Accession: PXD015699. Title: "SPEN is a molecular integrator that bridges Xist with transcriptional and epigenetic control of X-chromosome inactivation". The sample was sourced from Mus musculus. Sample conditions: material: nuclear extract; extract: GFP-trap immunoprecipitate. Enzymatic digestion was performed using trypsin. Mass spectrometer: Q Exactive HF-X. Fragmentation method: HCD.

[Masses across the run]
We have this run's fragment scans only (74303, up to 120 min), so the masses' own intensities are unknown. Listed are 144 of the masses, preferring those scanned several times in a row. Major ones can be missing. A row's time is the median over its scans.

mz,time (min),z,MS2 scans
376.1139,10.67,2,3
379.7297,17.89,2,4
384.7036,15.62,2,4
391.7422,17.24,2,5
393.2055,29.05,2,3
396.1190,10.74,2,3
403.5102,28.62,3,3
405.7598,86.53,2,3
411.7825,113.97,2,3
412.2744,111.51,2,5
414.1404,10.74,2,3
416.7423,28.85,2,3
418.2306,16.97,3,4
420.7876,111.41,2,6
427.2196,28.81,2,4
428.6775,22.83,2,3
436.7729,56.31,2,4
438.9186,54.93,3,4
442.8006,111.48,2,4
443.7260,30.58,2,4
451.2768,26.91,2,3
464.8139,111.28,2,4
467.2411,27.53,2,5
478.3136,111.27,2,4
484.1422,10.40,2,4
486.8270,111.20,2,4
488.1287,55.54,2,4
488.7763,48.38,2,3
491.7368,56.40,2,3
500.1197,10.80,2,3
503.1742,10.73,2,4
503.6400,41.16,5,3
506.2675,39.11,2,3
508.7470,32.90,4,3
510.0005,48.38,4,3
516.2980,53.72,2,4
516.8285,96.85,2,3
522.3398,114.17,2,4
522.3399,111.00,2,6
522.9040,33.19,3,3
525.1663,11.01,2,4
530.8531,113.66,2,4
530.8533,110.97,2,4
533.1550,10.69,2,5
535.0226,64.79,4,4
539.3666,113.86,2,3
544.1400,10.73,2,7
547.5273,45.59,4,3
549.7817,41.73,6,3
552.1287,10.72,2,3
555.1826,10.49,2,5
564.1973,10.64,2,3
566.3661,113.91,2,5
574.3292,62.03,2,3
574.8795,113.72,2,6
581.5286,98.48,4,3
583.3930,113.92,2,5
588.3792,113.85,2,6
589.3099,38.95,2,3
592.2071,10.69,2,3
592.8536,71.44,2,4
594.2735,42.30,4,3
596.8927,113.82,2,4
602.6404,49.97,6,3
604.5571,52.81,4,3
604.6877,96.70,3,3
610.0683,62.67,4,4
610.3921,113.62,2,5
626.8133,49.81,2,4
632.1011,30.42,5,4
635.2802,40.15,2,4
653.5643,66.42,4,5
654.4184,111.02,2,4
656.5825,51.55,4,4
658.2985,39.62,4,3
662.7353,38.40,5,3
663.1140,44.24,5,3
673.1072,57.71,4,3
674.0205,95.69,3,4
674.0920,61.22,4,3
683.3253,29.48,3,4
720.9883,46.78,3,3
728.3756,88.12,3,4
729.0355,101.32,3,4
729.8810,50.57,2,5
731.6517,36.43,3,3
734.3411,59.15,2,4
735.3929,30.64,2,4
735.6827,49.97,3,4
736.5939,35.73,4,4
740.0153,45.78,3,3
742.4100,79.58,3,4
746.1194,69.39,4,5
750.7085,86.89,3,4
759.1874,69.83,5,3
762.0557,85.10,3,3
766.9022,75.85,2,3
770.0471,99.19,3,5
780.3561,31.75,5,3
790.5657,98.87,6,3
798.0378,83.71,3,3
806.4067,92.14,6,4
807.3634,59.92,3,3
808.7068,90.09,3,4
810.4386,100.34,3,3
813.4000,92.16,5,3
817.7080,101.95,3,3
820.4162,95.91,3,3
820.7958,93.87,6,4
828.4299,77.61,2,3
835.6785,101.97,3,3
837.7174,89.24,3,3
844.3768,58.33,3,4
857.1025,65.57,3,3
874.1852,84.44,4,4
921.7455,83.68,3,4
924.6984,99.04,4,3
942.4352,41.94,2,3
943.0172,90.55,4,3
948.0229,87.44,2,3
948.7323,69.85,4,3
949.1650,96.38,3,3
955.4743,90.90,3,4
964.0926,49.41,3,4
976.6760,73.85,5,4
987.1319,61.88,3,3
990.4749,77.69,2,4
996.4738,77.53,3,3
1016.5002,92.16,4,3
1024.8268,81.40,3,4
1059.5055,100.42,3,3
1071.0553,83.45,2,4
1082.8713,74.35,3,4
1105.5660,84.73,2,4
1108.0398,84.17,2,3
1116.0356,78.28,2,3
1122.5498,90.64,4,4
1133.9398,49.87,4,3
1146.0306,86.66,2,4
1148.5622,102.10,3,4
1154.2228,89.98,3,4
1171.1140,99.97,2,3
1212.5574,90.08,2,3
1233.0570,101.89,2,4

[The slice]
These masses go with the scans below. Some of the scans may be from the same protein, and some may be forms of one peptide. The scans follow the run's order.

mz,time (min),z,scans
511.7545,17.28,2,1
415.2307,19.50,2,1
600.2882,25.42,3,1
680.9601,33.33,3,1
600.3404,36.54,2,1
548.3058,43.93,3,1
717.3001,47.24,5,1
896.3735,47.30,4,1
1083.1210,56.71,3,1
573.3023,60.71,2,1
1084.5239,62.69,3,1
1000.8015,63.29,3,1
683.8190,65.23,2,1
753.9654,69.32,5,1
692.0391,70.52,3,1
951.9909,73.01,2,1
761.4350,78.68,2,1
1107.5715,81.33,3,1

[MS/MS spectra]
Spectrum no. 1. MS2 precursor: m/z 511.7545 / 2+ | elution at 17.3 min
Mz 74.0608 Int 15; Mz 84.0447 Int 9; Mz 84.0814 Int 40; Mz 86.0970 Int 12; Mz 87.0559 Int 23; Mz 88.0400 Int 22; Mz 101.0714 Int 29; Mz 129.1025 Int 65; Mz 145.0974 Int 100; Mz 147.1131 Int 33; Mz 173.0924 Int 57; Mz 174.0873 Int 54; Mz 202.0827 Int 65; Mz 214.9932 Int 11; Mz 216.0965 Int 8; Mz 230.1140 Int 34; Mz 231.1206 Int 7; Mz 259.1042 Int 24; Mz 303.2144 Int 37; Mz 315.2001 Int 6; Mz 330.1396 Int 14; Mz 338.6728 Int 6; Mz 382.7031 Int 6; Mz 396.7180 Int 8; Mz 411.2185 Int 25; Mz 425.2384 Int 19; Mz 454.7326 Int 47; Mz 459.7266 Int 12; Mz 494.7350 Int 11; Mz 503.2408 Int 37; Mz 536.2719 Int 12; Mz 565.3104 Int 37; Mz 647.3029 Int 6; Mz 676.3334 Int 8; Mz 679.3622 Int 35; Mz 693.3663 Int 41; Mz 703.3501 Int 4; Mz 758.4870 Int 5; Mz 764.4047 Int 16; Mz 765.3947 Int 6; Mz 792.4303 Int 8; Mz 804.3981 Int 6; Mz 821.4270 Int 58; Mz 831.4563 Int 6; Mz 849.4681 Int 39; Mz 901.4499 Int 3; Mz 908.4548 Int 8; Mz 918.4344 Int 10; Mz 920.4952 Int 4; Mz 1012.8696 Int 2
Annotated peaks: 147.1131 -> y1, 303.2144 -> y2, 565.3104 -> y4, 693.3663 -> y5, 764.4047 -> y6, 382.7031 -> y6++, 821.4270 -> y7, 411.2185 -> y7++, 908.4548 -> y8, 454.7326 -> y8++, 202.0827 -> b2, 259.1042 -> b3, 330.1396 -> b4, 129.1025 -> y1-H2O, 338.6728 -> y5-NH3++, 804.3981 -> y7-NH3, 87.0559 -> a1, 174.0873 -> a2, 503.2408 -> precursor-NH3++, 216.0965 -> internal SGA, 84.0447 -> imm Q-NH3, 84.0814 -> imm K-NH3, 88.0400 -> imm D, 101.0714 -> imm Q
Top candidate: NSGAQFDRK
Estimated confidence: confident, 99%
From: PCF11 cleavage and polyadenylation factor subunit (Pcf11, A0A9S4HM55)

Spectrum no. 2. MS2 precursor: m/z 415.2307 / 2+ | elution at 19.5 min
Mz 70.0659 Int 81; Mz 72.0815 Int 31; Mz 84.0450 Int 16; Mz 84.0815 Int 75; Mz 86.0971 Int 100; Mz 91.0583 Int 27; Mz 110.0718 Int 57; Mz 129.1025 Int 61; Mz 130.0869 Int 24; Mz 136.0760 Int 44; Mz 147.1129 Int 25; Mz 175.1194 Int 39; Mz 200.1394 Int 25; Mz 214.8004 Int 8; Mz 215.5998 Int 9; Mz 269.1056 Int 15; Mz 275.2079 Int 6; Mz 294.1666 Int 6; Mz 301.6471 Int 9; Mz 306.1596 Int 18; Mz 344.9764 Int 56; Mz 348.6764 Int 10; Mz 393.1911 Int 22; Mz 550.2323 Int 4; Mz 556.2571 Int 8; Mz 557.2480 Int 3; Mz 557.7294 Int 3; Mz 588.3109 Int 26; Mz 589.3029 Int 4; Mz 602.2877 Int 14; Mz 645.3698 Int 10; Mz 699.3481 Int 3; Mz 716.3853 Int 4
Annotated peaks: none made
Top candidate: no peptide assigned

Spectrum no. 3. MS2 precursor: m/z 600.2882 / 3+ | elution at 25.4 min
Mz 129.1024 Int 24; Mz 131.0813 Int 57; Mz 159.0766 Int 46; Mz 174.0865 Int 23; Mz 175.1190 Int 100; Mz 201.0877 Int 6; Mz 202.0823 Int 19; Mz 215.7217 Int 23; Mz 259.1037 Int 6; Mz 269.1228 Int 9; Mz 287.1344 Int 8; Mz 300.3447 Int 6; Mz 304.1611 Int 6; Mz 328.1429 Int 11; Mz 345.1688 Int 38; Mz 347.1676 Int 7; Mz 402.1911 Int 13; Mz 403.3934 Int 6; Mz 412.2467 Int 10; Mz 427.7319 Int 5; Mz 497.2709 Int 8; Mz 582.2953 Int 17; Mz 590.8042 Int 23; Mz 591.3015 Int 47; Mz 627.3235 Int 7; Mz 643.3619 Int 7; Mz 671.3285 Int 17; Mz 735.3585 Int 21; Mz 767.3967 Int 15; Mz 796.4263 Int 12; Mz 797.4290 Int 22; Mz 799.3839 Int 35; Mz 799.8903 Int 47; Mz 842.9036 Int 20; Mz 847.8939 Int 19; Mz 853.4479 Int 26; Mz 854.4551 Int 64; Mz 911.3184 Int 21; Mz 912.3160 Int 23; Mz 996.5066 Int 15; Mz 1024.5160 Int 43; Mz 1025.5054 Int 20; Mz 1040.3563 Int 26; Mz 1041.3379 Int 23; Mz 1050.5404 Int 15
Compared with scan 1, this peptide measures about 776.35 Da heavier. The peaks in common include scan 1's b2 and b3. Shifted by that mass, divided by the ion's charge: that scan's y7++ to 799.3839 (y13++ here), y8++ to 842.9036 (y14++ here).
Annotated peaks: 175.1190 -> y1, 304.1611 -> y2, 671.3285 -> y10++, 735.3585 -> y11++, 799.3839 -> y13++, 842.9036 -> y14++, 202.0823 -> b2, 259.1037 -> b3, 287.1344 -> y2-NH3, 174.0865 -> a2, 799.8903 -> y13++ iso1
Top candidate: NSGAQFDRKEQFSER
Estimated confidence: confident, 99%
From: PCF11 cleavage and polyadenylation factor subunit (Pcf11, A0A9S4HM55)

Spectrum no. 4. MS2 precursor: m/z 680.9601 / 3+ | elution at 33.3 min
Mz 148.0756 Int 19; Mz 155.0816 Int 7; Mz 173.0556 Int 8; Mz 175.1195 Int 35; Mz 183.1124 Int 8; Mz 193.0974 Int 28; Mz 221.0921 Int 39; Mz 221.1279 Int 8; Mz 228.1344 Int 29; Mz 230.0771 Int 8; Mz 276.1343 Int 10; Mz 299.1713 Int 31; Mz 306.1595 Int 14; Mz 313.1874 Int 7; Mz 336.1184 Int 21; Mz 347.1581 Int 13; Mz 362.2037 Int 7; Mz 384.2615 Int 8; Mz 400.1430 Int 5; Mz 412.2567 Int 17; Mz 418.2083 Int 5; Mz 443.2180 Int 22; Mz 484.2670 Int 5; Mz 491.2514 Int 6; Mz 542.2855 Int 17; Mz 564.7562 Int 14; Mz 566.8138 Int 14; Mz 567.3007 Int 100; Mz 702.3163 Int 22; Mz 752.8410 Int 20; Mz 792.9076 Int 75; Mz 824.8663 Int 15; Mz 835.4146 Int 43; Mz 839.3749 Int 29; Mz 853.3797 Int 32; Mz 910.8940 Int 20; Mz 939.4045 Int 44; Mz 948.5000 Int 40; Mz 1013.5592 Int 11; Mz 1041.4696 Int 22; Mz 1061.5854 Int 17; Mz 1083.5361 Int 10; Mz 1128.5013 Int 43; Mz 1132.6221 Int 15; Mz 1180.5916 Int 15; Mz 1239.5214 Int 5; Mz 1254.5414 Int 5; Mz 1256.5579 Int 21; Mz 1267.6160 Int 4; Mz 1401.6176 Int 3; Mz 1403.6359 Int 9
Annotated peaks: 175.1195 -> y1, 306.1595 -> y2, 443.2180 -> y3, 542.2855 -> y4, 839.3749 -> y7, 1041.4696 -> y9, 1128.5013 -> y10, 564.7562 -> y10++, 1256.5579 -> y11, 1403.6359 -> y12, 702.3163 -> y12++, 752.8410 -> y13++, 824.8663 -> y15++, 853.3797 -> y16++, 910.8940 -> y17++, 939.4045 -> y18++, 221.0921 -> b2, 336.1184 -> b3, 193.0974 -> a2, 173.0556 -> internal GD, 230.0771 -> internal GDG, 276.1343 -> internal FQ, 347.1581 -> internal STTG
Top candidate: YGDGGSTFQSTTGHCVHMR
Estimated confidence: confident, 99%
From: Heterogeneous nuclear ribonucleoprotein H (Hnrnph1, O35737)

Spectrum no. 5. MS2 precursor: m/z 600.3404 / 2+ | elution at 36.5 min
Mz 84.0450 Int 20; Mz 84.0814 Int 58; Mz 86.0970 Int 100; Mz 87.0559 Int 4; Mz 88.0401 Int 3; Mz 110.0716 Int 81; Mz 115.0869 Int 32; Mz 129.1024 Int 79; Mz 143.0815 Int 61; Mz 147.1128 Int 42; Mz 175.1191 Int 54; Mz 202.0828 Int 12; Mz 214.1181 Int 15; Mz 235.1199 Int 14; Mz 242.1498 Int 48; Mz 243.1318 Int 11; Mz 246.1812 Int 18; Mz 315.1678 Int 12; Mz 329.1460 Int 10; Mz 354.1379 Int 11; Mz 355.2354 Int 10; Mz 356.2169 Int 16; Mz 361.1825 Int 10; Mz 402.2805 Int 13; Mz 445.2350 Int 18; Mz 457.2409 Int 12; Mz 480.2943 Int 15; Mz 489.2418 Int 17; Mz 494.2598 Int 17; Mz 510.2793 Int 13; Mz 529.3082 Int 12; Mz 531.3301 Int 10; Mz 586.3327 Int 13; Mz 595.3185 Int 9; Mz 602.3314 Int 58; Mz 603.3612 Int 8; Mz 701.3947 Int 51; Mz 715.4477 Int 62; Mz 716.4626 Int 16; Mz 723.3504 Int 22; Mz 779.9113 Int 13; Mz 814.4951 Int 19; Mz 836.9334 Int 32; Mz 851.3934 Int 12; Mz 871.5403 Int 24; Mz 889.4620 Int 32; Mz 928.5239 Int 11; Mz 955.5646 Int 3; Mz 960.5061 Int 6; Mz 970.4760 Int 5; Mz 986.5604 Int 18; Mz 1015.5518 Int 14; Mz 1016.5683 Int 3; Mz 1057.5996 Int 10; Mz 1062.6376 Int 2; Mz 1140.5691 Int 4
Annotated peaks: 147.1128 -> y1, 402.2805 -> y3, 531.3301 -> y4, 715.4477 -> y6, 871.5403 -> y8, 986.5604 -> y9, 1057.5996 -> y10, 529.3082 -> y10++, 143.0815 -> b2, 214.1181 -> b3, 329.1460 -> b4, 129.1024 -> y1-H2O, 115.0869 -> a2, 84.0450 -> imm E-H2O, 84.0814 -> imm K-NH3, 86.0970 -> imm L/I, 88.0401 -> imm D
Top candidate: AAADGVLAEVRK
Estimated confidence: confident, 99%
From: Programmed cell death protein 7 (Pdcd7, Q9WTY1)
Probably co-isolated: ANSNLVLQADR (2+), giving 175.1191 -> y1, 361.1825 -> y3, 489.2418 -> y4, 701.3947 -> y6, 928.5239 -> y8, 1015.5518 -> y9

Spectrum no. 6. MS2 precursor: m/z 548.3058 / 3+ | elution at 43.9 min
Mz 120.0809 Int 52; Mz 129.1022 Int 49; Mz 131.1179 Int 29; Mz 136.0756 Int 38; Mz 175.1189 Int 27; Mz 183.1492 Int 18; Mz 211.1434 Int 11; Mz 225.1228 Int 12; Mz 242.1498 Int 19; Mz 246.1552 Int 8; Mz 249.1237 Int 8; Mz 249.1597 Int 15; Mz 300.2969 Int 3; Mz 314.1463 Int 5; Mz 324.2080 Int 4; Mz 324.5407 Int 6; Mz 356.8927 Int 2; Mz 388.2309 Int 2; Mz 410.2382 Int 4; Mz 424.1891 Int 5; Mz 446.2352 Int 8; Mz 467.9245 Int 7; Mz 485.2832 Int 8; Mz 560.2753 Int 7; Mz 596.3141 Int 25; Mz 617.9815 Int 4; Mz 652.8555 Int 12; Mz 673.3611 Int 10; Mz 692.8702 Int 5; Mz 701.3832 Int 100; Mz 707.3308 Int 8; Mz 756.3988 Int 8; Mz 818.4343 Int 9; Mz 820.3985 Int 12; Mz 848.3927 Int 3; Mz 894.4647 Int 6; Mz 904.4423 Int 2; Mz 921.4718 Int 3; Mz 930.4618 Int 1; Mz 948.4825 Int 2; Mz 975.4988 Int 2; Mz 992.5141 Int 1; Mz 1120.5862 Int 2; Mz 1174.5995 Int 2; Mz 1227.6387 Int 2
Annotated peaks: 175.1189 -> y1, 1120.5862 -> y10, 596.3141 -> y11++, 652.8555 -> y12++, 701.3832 -> y13++, 467.9245 -> y13+++, 242.1498 -> b2, 975.4988 -> y9-NH3, 1174.5995 -> y11-NH3, 692.8702 -> y13-NH3++, 225.1228 -> b2-NH3, 183.1492 -> internal PL-CO, 211.1434 -> internal PL, 410.2382 -> internal QPLA, 136.0756 -> imm Y
Top candidate: LQPLAQAAYVGEARR
Estimated confidence: confident, 99%
From: a variant or close relative of Programmed cell death protein 7 (Pdcd7, Q9WTY1)

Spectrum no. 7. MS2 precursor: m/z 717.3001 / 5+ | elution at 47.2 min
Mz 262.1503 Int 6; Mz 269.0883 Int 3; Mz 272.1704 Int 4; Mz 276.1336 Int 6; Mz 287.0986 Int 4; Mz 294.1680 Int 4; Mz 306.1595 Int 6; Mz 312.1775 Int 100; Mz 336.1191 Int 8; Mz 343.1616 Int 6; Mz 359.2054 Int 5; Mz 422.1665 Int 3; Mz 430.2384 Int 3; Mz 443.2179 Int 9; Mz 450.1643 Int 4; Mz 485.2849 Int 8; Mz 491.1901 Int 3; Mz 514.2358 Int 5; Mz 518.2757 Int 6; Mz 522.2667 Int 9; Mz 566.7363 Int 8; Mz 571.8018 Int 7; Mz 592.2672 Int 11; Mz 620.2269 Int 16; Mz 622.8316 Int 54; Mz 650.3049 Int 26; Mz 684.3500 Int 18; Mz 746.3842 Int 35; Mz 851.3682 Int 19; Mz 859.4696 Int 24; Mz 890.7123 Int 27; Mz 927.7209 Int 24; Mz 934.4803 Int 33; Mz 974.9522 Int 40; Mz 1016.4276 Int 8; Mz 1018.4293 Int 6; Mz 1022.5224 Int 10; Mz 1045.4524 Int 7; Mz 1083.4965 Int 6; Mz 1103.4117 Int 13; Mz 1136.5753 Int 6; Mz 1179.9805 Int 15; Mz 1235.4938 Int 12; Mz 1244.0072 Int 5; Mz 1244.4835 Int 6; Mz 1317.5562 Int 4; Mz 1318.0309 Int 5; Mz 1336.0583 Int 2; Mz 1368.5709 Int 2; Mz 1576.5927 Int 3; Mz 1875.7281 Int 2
Annotated peaks: 306.1595 -> y2, 443.2179 -> y3, 343.1616 -> b3
Top candidate: DLNYCFSGM(+15.99)SDHRYGDGGSTFQSTTGHCVHMR
Estimated confidence: tentative, 60%
Could also be: anything else, tentative, 40%
From: Heterogeneous nuclear ribonucleoprotein H (Hnrnph1, O35737), if the peptide is right

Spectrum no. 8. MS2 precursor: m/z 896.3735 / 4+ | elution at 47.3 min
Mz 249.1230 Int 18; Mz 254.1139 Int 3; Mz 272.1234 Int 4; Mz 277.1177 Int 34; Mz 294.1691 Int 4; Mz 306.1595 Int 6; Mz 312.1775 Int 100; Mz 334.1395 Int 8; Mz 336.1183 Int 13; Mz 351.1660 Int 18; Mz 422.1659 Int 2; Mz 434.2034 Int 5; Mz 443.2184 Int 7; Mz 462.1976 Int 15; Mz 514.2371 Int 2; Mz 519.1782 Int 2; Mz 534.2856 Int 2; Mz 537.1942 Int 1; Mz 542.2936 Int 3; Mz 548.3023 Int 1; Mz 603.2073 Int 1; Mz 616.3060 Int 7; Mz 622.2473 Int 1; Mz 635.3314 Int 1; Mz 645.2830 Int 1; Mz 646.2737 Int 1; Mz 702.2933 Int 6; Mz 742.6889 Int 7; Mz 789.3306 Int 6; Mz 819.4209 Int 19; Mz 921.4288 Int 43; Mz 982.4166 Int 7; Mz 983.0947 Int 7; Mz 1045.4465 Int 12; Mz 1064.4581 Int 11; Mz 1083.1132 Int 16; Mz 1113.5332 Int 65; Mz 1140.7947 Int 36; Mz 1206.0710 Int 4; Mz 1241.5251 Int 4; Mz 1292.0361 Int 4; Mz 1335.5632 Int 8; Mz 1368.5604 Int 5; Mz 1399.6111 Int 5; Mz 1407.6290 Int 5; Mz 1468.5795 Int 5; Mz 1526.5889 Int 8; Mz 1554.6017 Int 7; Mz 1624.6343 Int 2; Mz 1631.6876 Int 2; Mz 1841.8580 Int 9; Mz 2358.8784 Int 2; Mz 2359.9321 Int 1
Compared with scan 4, the neutral mass is about 1541.61 Da heavier. Shared peaks include scan 4's y2, y3 and y4.
Annotated peaks: 306.1595 -> y2, 443.2184 -> y3, 542.2936 -> y4, 462.1976 -> y8-NH3++, 1631.6876 -> y15-NH3
Top candidate: DLNYCFSGM(+15.99)SDHRYGDGGSTFQSTTGHCVHMR
Estimated confidence: tentative, 60%
Could also be: anything else, tentative, 40%
From: Heterogeneous nuclear ribonucleoprotein H (Hnrnph1, O35737), if the peptide is right
Probably co-isolated: FEGQPSSLPLENETDSHPSSSNTVK (3+), giving 277.1177 -> b2, 334.1395 -> b3, 548.3023 -> y5, 635.3314 -> y6, 819.4209 -> y8, 1841.8580 -> y17

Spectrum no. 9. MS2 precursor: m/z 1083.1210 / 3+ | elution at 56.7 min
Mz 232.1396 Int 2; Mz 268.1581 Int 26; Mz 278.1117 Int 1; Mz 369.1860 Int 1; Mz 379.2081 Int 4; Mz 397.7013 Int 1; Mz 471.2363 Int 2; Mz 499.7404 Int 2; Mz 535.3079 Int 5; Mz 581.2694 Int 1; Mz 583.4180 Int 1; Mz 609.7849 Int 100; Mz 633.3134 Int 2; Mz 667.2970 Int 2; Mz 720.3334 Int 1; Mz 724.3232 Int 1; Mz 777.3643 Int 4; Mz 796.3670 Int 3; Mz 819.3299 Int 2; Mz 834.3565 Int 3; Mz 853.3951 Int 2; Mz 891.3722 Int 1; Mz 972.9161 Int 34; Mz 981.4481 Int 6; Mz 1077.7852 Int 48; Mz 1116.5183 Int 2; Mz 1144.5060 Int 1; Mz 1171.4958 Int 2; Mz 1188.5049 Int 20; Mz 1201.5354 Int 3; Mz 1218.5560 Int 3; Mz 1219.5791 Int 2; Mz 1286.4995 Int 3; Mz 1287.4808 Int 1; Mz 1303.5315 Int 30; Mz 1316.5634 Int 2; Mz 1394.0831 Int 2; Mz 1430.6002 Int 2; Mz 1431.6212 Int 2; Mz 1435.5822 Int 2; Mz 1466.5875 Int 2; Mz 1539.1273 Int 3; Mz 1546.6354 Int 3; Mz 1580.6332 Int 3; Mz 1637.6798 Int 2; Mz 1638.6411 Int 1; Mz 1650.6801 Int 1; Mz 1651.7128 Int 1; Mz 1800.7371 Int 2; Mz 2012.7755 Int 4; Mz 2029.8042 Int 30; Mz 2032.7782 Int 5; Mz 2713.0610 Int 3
Annotated peaks: 232.1396 -> y2, 379.2081 -> y3, 535.3079 -> y4, 268.1581 -> y4++, 369.1860 -> y6++, 397.7013 -> y7++, 471.2363 -> y8++, 499.7404 -> y9++, 581.2694 -> y10++, 1218.5560 -> y11, 609.7849 -> y11++, 667.2970 -> y12++, 724.3232 -> y13++, 834.3565 -> y15++, 891.3722 -> y16++, 972.9161 -> y17++, 1539.1273 -> y29++, 633.3134 -> b7, 796.3670 -> b8, 853.3951 -> b9, 1188.5049 -> b12, 1303.5315 -> b13, 1466.5875 -> b14, 1580.6332 -> b15, 1637.6798 -> b16, 819.3299 -> b16++, 1800.7371 -> b17, 2029.8042 -> b19, 2713.0610 -> b26, 720.3334 -> y6-NH3, 777.3643 -> y7-NH3, 981.4481 -> y9-NH3, 1144.5060 -> y10-NH3, 1201.5354 -> y11-NH3, 1316.5634 -> y12-NH3, 1430.6002 -> y13-NH3, 1650.6801 -> y15-NH3, 1171.4958 -> b12-NH3, 1286.4995 -> b13-NH3, 2012.7755 -> b19-NH3, 278.1117 -> internal YN
Top candidate: R(+14.02)GAYGGGYGGYDDYNGYNDGYGFGSDRFGR
Estimated confidence: fairly confident, 85%
Could also be: anything else, doubtful, 15%
From: Heterogeneous nuclear ribonucleoprotein H (Hnrnph1, O35737)

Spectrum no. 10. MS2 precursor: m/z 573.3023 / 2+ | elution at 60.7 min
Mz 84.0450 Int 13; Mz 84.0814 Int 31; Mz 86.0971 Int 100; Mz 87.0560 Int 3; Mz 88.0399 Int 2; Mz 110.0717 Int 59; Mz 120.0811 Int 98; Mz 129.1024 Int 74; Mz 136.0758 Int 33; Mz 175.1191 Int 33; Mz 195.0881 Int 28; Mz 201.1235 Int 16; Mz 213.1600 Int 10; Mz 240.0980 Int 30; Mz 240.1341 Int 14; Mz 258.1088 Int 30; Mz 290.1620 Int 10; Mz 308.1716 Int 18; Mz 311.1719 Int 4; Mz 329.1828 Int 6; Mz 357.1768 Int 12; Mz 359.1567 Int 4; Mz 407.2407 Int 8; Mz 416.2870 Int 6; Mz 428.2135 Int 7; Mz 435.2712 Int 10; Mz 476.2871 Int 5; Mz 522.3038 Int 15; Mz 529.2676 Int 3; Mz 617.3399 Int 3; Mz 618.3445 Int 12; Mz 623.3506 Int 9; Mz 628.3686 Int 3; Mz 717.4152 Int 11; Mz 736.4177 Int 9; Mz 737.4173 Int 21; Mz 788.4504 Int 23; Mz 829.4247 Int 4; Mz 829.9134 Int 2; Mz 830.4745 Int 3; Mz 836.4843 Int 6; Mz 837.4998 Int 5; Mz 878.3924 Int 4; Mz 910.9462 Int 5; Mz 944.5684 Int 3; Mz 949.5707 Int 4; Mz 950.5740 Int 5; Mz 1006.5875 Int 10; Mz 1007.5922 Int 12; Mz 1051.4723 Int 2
Annotated peaks: none made
Top candidate: unassigned

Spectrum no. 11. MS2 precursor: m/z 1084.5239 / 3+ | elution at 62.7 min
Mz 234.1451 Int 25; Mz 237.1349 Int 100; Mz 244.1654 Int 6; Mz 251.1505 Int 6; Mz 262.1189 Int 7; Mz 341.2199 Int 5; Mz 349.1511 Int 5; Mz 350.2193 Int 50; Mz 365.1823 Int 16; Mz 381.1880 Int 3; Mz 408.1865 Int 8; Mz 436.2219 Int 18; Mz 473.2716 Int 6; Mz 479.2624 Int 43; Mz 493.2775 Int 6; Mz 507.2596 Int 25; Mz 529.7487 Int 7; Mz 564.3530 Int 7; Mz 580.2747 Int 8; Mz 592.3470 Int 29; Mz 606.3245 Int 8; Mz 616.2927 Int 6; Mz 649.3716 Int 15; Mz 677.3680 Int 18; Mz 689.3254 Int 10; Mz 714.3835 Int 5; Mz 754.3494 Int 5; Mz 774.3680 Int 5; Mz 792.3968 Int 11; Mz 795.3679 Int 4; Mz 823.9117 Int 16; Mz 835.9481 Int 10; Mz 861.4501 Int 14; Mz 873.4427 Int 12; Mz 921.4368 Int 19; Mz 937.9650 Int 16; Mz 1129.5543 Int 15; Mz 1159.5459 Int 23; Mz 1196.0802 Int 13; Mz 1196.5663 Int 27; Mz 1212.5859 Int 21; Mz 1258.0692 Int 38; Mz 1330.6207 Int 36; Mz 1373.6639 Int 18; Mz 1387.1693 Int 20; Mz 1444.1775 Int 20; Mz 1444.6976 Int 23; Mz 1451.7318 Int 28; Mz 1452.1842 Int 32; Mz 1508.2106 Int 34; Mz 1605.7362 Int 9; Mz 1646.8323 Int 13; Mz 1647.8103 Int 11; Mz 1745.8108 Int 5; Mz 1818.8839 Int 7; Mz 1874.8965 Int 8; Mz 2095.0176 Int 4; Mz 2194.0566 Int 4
Annotated peaks: 234.1451 -> y2, 365.1823 -> y3, 436.2219 -> y4, 507.2596 -> y5, 606.3245 -> y6, 677.3680 -> y7, 792.3968 -> y8, 921.4368 -> y9, 529.7487 -> y10++, 1159.5459 -> y11, 580.2747 -> y11++, 689.3254 -> y13++, 1605.7362 -> y15, 1196.0802 -> y23++, 1330.6207 -> y26++, 1387.1693 -> y27++, 1508.2106 -> y29++, 237.1349 -> b2, 350.2193 -> b3, 479.2624 -> b4, 592.3470 -> b5, 649.3716 -> b6, 861.4501 -> b8, 1646.8323 -> b16, 823.9117 -> b16++, 873.4427 -> b17++, 1874.8965 -> b18, 937.9650 -> b18++, 2194.0566 -> b21, 1444.1775 -> b28++, 774.3680 -> y8-H2O, 1212.5859 -> y12-H2O, 564.3530 -> a5, 251.1505 -> internal HI, 493.2775 -> internal HIEI
Top candidate: VHIEIGPDGRVTGEADVEFATHEDAVAAMSK
Estimated confidence: tentative, 55%
Could also be: VHIEIGPDGRVTGEADVEFATHEDAVAAM(+15.99)AK, doubtful, 20%; anything else, doubtful, 25%
From: Heterogeneous nuclear ribonucleoprotein H (Hnrnph1, O35737), if the peptide is right

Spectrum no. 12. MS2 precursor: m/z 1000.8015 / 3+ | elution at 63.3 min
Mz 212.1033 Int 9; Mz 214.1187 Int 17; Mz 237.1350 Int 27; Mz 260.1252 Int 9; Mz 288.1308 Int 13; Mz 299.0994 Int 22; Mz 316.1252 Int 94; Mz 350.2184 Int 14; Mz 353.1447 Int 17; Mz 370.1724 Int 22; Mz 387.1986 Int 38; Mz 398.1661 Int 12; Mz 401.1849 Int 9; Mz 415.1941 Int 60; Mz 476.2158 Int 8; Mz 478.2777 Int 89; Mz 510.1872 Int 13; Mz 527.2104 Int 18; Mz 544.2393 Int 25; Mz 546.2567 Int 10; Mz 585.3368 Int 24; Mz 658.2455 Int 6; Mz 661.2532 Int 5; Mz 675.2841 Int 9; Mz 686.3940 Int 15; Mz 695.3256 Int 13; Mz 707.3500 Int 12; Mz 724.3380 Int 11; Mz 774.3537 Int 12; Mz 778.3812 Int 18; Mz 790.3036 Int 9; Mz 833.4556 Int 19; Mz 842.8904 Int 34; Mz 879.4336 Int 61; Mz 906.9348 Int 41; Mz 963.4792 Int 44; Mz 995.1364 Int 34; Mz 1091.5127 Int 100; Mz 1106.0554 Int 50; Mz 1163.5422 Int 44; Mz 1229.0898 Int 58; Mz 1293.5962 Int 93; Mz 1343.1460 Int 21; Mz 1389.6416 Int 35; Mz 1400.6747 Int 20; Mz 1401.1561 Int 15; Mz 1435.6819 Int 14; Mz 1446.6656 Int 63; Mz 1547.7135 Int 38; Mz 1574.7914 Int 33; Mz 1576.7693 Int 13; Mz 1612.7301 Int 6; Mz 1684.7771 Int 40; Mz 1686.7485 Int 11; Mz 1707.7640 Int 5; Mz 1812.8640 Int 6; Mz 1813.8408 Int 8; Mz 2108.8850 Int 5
Annotated peaks: 478.2777 -> y4, 707.3500 -> y6, 778.3812 -> y7, 879.4336 -> y8, 1091.5127 -> y10, 546.2567 -> y10++, 1389.6416 -> y13, 695.3256 -> y13++, 1446.6656 -> y14, 1547.7135 -> y15, 774.3537 -> y15++, 1684.7771 -> y16, 842.8904 -> y16++, 1812.8640 -> y17, 906.9348 -> y17++, 963.4792 -> y18++, 1106.0554 -> y20++, 1229.0898 -> y22++, 1293.5962 -> y23++, 1343.1460 -> y24++, 316.1252 -> b3, 415.1941 -> b4, 544.2393 -> b5, 675.2841 -> b6, 790.3036 -> b7, 299.0994 -> b3-NH3, 398.1661 -> b4-NH3, 527.2104 -> b5-NH3, 658.2455 -> b6-NH3, 1435.6819 -> b12-H2O, 288.1308 -> a3, 387.1986 -> a4, 995.1364 -> precursor-NH3+++, 212.1033 -> internal PN, 214.1187 -> internal NV, 370.1724 -> internal TGPN, 401.1849 -> internal DWV
Top candidate: SNNVEMDWVLKHTGPNSPDTANDGFVR
Estimated confidence: confident, 99%
From: Heterogeneous nuclear ribonucleoprotein H (Hnrnph1, O35737)

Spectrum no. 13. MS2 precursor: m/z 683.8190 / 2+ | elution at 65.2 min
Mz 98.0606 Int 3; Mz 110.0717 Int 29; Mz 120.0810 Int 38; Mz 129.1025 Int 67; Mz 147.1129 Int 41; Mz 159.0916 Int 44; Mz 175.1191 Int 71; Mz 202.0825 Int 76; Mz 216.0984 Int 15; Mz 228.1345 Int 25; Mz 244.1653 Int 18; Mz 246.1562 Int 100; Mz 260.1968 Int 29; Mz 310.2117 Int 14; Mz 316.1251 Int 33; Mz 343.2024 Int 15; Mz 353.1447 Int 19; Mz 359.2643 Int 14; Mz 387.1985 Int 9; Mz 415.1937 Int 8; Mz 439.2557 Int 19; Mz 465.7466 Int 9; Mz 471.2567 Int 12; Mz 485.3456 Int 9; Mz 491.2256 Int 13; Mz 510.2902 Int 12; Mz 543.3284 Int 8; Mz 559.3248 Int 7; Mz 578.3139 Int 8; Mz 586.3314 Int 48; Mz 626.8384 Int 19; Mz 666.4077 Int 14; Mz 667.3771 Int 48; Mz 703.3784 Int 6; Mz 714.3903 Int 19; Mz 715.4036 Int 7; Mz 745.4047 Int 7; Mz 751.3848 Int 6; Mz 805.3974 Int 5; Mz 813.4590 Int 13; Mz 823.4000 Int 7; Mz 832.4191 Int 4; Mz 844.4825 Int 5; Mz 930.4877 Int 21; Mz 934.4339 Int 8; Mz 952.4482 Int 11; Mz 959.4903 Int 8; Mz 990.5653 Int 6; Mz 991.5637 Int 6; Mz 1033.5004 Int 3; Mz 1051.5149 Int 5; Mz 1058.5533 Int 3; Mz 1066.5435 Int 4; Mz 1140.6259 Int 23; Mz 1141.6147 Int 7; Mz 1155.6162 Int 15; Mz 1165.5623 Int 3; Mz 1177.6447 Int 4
Annotated peaks: 147.1129 -> y1, 260.1968 -> y2, 359.2643 -> y3, 823.4000 -> y6, 952.4482 -> y7, 1051.5149 -> y8, 1165.5623 -> y9, 202.0825 -> b2, 316.1251 -> b3, 415.1937 -> b4, 129.1025 -> y1-H2O, 559.3248 -> y4-H2O, 805.3974 -> y6-H2O, 934.4339 -> y7-H2O, 1033.5004 -> y8-H2O, 387.1985 -> a4, 159.0916 -> imm W
Top candidate: SNNVEMDW(+31.99)VLK
Estimated confidence: leaning, 70%
Could also be: SNNVEM(+31.99)DWVLK, doubtful, 20%
From: Heterogeneous nuclear ribonucleoprotein H (Hnrnph1, O35737)

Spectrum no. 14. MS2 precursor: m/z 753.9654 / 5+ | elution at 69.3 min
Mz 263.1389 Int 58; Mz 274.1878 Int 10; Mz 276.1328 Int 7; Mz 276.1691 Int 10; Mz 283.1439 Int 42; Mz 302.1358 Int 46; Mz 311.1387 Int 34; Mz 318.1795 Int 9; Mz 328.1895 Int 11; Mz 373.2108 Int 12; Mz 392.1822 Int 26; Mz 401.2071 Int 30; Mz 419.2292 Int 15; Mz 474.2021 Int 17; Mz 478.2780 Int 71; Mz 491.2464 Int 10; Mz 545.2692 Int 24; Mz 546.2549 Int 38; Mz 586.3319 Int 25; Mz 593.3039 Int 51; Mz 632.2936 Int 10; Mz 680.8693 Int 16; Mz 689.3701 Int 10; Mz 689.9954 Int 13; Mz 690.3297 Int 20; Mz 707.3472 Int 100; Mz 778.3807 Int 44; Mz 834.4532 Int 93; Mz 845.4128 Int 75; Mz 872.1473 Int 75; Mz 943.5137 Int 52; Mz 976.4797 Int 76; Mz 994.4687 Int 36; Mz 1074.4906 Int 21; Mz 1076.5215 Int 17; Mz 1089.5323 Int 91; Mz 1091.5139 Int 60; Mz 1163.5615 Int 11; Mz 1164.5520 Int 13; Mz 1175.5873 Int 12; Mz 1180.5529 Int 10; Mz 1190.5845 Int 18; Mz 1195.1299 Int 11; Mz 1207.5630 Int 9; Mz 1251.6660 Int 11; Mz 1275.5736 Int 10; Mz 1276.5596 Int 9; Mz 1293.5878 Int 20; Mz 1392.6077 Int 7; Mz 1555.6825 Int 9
Relative to scan 12, this peptide measures about 765.41 Da heavier. Shared peaks include that scan's y4, y6, y7, y10, y10++ and y23++.
Annotated peaks: 274.1878 -> y2, 478.2780 -> y4, 593.3039 -> y5, 707.3472 -> y6, 778.3807 -> y7, 994.4687 -> y9, 1091.5139 -> y10, 546.2549 -> y10++, 1163.5615 -> y21++, 1293.5878 -> y23++, 263.1389 -> b2, 392.1822 -> b3, 491.2464 -> b4, 690.3297 -> y6-NH3, 1074.4906 -> y10-NH3, 1275.5736 -> y12-NH3, 276.1691 -> internal FK, 474.2021 -> internal NVEM
Top candidate: YVEVFKSNNVEMDWVLKHTGPNSPDTANDGFVR
Estimated confidence: fairly confident, 90%
From: Heterogeneous nuclear ribonucleoprotein H (Hnrnph1, O35737)

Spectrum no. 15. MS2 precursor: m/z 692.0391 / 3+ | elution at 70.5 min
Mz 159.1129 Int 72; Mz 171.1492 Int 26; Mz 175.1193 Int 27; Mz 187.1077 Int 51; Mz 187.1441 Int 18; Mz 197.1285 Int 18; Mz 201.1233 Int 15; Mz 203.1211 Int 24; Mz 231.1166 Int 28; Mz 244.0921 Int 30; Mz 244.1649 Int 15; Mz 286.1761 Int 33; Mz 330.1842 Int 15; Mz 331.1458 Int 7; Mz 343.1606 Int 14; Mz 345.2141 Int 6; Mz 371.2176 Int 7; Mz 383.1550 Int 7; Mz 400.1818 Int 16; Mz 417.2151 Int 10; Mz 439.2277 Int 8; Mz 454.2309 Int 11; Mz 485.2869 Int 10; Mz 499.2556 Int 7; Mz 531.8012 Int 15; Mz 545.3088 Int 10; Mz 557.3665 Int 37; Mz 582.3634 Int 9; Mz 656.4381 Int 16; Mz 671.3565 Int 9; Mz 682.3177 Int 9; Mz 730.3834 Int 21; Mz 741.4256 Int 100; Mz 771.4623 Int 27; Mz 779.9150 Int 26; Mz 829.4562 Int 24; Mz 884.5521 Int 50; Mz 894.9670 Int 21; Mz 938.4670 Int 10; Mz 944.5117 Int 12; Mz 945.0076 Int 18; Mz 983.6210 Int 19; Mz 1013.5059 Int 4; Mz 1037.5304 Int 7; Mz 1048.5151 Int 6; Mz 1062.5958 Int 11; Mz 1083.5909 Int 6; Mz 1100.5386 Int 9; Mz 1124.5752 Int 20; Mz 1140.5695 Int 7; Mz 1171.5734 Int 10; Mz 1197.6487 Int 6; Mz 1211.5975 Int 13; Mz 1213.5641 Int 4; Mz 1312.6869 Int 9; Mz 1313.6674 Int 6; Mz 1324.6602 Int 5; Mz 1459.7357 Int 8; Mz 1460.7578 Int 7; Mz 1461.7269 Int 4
Annotated peaks: 175.1193 -> y1, 545.3088 -> y4, 741.4256 -> y6, 371.2176 -> y6++, 1197.6487 -> y10, 1312.6869 -> y11, 1459.7357 -> y12, 730.3834 -> y12++, 779.9150 -> y13++, 829.4562 -> y14++, 894.9670 -> y15++, 944.5117 -> y16++, 187.1077 -> b2, 286.1761 -> b3, 417.2151 -> b4, 159.1129 -> a2, 197.1285 -> internal VP, 203.1211 -> internal VM-CO, 231.1166 -> internal VM, 330.1842 -> internal VVM, 454.2309 -> internal PVEQ, 945.0076 -> y16++ iso1
Top candidate: SVVMVVFDNDKVPVEQLR
Estimated confidence: confident, 99%
From: Grainyhead-like protein 3 homolog (Grhl3, Q5FWH3)
Probably co-isolated: GVNEVLDVPLTVK (2+), giving 400.1818 -> b4, 557.3665 -> y5, 656.4381 -> y6, 771.4623 -> y7

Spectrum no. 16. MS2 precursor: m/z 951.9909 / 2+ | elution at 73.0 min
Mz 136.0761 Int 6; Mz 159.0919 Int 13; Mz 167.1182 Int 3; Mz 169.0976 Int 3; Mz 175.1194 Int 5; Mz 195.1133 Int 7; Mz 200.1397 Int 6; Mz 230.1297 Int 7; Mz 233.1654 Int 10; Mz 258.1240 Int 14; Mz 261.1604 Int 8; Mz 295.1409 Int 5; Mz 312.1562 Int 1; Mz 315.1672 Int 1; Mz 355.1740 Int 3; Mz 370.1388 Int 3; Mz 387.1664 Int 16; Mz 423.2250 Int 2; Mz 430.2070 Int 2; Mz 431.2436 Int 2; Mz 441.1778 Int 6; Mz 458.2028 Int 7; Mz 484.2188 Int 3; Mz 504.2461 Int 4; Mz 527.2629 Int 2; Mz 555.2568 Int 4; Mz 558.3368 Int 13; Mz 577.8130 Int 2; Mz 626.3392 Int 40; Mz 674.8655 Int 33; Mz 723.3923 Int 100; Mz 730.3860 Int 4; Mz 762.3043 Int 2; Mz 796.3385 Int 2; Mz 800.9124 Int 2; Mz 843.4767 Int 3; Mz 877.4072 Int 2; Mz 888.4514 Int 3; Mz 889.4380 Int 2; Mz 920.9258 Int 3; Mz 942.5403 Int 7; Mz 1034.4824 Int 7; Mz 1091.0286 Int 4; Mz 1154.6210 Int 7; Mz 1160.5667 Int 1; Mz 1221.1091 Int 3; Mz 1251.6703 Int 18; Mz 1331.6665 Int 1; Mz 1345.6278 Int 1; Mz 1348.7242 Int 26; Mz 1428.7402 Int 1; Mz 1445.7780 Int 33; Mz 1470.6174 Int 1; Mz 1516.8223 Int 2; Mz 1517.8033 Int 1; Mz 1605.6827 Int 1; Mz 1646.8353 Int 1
Annotated peaks: 175.1194 -> y1, 558.3368 -> y5, 730.3860 -> y7, 843.4767 -> y8, 942.5403 -> y9, 1154.6210 -> y11, 577.8130 -> y11++, 1251.6703 -> y12, 626.3392 -> y12++, 1348.7242 -> y13, 674.8655 -> y13++, 1445.7780 -> y14, 723.3923 -> y14++, 1516.8223 -> y15, 258.1240 -> b2, 387.1664 -> b3, 458.2028 -> b4, 555.2568 -> b5, 1428.7402 -> y14-NH3, 230.1297 -> a2, 430.2070 -> a4, 527.2629 -> a5, 167.1182 -> internal PP-CO, 169.0976 -> internal AP, 195.1133 -> internal PP, 312.1562 -> internal PDV, 504.2461 -> internal PPPPD, 159.0919 -> imm W
Top candidate: WAEAPPPPDVLGDAALQR
Estimated confidence: confident, 99%
From: Programmed cell death protein 7 (Pdcd7, Q9WTY1)

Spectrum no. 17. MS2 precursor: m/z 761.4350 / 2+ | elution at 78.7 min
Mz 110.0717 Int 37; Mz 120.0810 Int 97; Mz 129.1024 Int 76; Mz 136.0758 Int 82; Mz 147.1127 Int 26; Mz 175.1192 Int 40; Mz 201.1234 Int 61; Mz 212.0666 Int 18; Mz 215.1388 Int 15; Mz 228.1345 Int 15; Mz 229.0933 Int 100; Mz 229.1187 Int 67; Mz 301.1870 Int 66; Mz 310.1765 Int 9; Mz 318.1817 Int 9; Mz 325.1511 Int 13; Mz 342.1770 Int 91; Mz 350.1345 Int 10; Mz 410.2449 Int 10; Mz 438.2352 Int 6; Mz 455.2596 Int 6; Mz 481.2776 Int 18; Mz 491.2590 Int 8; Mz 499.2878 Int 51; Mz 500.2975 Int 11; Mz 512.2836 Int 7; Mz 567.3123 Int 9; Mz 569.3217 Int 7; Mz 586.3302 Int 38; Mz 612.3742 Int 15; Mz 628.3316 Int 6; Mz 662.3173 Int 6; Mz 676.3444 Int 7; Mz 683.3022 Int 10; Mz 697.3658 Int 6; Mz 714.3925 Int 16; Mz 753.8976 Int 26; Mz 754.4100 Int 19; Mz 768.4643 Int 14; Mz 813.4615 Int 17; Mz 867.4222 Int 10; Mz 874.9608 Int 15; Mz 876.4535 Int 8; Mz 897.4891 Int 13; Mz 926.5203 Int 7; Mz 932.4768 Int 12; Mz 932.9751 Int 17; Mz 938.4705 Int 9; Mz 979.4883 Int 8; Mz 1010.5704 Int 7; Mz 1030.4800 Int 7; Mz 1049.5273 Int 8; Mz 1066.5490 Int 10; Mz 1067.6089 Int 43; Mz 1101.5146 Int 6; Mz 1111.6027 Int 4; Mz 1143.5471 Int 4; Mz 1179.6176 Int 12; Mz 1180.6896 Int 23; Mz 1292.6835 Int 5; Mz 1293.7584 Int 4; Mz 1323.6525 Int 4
Annotated peaks: 147.1127 -> y1, 301.1870 -> y3, 499.2878 -> y5, 612.3742 -> y6, 768.4643 -> y8, 1067.6089 -> y11, 1180.6896 -> y12, 1293.7584 -> y13, 229.0933 -> b2, 342.1770 -> b3, 455.2596 -> b4, 512.2836 -> b5, 754.4100 -> b7, 129.1024 -> y1-H2O, 481.2776 -> y5-H2O, 212.0666 -> b2-NH3, 325.1511 -> b3-NH3, 438.2352 -> b4-NH3
Top candidate: NNLLGLEGVLPTPGK
Estimated confidence: confident, 99%
From: Grainyhead-like protein 3 homolog (Grhl3, Q5FWH3)

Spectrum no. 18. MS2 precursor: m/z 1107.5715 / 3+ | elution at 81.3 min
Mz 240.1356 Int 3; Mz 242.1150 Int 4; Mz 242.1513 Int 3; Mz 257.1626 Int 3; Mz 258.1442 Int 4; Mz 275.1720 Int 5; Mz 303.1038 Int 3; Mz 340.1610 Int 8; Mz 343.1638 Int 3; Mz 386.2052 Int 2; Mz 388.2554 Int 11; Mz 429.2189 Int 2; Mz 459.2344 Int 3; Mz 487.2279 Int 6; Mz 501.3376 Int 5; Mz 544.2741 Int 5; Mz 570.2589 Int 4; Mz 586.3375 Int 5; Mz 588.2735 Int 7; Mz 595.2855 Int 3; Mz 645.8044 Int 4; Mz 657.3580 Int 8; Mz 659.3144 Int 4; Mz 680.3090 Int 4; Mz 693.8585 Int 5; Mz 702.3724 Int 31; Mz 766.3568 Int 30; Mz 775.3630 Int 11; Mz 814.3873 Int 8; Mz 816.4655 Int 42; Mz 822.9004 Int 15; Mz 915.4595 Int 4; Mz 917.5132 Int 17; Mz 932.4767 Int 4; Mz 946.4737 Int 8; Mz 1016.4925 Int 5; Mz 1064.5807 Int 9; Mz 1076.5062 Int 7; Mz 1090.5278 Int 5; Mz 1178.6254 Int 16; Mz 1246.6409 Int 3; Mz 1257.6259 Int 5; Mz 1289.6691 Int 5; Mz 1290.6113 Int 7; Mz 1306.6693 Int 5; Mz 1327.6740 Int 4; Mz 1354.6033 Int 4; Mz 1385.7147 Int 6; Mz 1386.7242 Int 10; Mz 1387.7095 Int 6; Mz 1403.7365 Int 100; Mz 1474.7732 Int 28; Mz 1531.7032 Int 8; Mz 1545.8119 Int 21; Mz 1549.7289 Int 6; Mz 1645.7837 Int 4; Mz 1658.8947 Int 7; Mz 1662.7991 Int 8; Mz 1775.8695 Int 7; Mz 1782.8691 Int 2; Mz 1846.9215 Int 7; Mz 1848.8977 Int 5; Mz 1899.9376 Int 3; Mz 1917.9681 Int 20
Annotated peaks: 275.1720 -> y2, 388.2554 -> y3, 501.3376 -> y4, 816.4655 -> y7, 917.5132 -> y8, 1064.5807 -> y9, 1178.6254 -> y10, 1403.7365 -> y12, 702.3724 -> y12++, 1474.7732 -> y13, 1545.8119 -> y14, 1658.8947 -> y15, 258.1442 -> b2, 386.2052 -> b3, 544.2741 -> b5, 657.3580 -> b6, 946.4737 -> b9, 595.2855 -> b11++, 1290.6113 -> b12, 645.8044 -> b12++, 1549.7289 -> b15, 775.3630 -> b15++, 1662.7991 -> b16, 1846.9215 -> b18, 1917.9681 -> b19, 257.1626 -> y2-H2O, 1289.6691 -> y11-NH3, 1385.7147 -> y12-H2O, 693.8585 -> y12-NH3++, 240.1356 -> b2-H2O, 680.3090 -> b13-H2O++, 1531.7032 -> b15-H2O, 766.3568 -> b15-H2O++, 1645.7837 -> b16-NH3, 822.9004 -> b16-H2O++, 915.4595 -> b18-NH3++, 1899.9376 -> b19-H2O, 242.1513 -> internal LQ, 340.1610 -> internal PQN, 429.2189 -> internal PSMI, 487.2279 -> internal PQNF, 1386.7242 -> y12-H2O iso1
Top candidate: KEQGTLTGMNETSATLIAAPQNFTPSMILQK
Estimated confidence: confident, 99%
From: AP-3 complex subunit beta-1 (Ap3b1, Q9Z1T1)

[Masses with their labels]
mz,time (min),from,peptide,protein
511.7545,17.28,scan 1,NSGAQFDRK,Pcf11
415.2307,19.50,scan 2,unlabelled,-
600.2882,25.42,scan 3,NSGAQFDRKEQFSER,Pcf11
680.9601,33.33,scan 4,YGDGGSTFQSTTGHCVHMR,Hnrnph1
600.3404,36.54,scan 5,AAADGVLAEVRK,Pdcd7
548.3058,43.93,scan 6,LQPLAQAAYVGEARR,a variant or close relative of Pdcd7
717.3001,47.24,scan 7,DLNYCFSGM(+15.99)SDHRYGDGGSTFQSTTGHCVHMR (uncertain),"Hnrnph1, if the peptide is right"
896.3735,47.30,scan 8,DLNYCFSGM(+15.99)SDHRYGDGGSTFQSTTGHCVHMR (uncertain),"Hnrnph1, if the peptide is right"
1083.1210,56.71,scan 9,R(+14.02)GAYGGGYGGYDDYNGYNDGYGFGSDRFGR,Hnrnph1
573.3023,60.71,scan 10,unlabelled,-
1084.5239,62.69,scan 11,VHIEIGPDGRVTGEADVEFATHEDAVAAMSK (uncertain),"Hnrnph1, if the peptide is right"
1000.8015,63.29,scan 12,SNNVEMDWVLKHTGPNSPDTANDGFVR,Hnrnph1
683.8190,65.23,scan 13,SNNVEMDW(+31.99)VLK (site uncertain),Hnrnph1
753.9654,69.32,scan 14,YVEVFKSNNVEMDWVLKHTGPNSPDTANDGFVR,Hnrnph1
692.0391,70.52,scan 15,SVVMVVFDNDKVPVEQLR,Grhl3
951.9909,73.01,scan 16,WAEAPPPPDVLGDAALQR,Pdcd7
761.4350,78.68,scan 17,NNLLGLEGVLPTPGK,Grhl3
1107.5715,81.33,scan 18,KEQGTLTGMNETSATLIAAPQNFTPSMILQK,Ap3b1

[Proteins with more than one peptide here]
- Scans 1 and 3: 2 peptides of PCF11 cleavage and polyadenylation factor subunit (Pcf11, A0A9S4HM55). These scans cover residues 573-587 of its 1476 residues.
- Scans 4, 9, 12, 13 and 14: 5 peptides of Heterogeneous nuclear ribonucleoprotein H (Hnrnph1, O35737). These scans cover residues 82-114, 233-262 and 276-294 of its 449 residues. Scans 7, 8 and 11 may belong here too.
- Scans 5, 6 and 16: 3 peptides of Programmed cell death protein 7 (Pdcd7, Q9WTY1) or of its close relatives.
- Scans 15 and 17: 2 peptides of Grainyhead-like protein 3 homolog (Grhl3, Q5FWH3). These scans cover residues 130-144 and 281-298 of its 603 residues.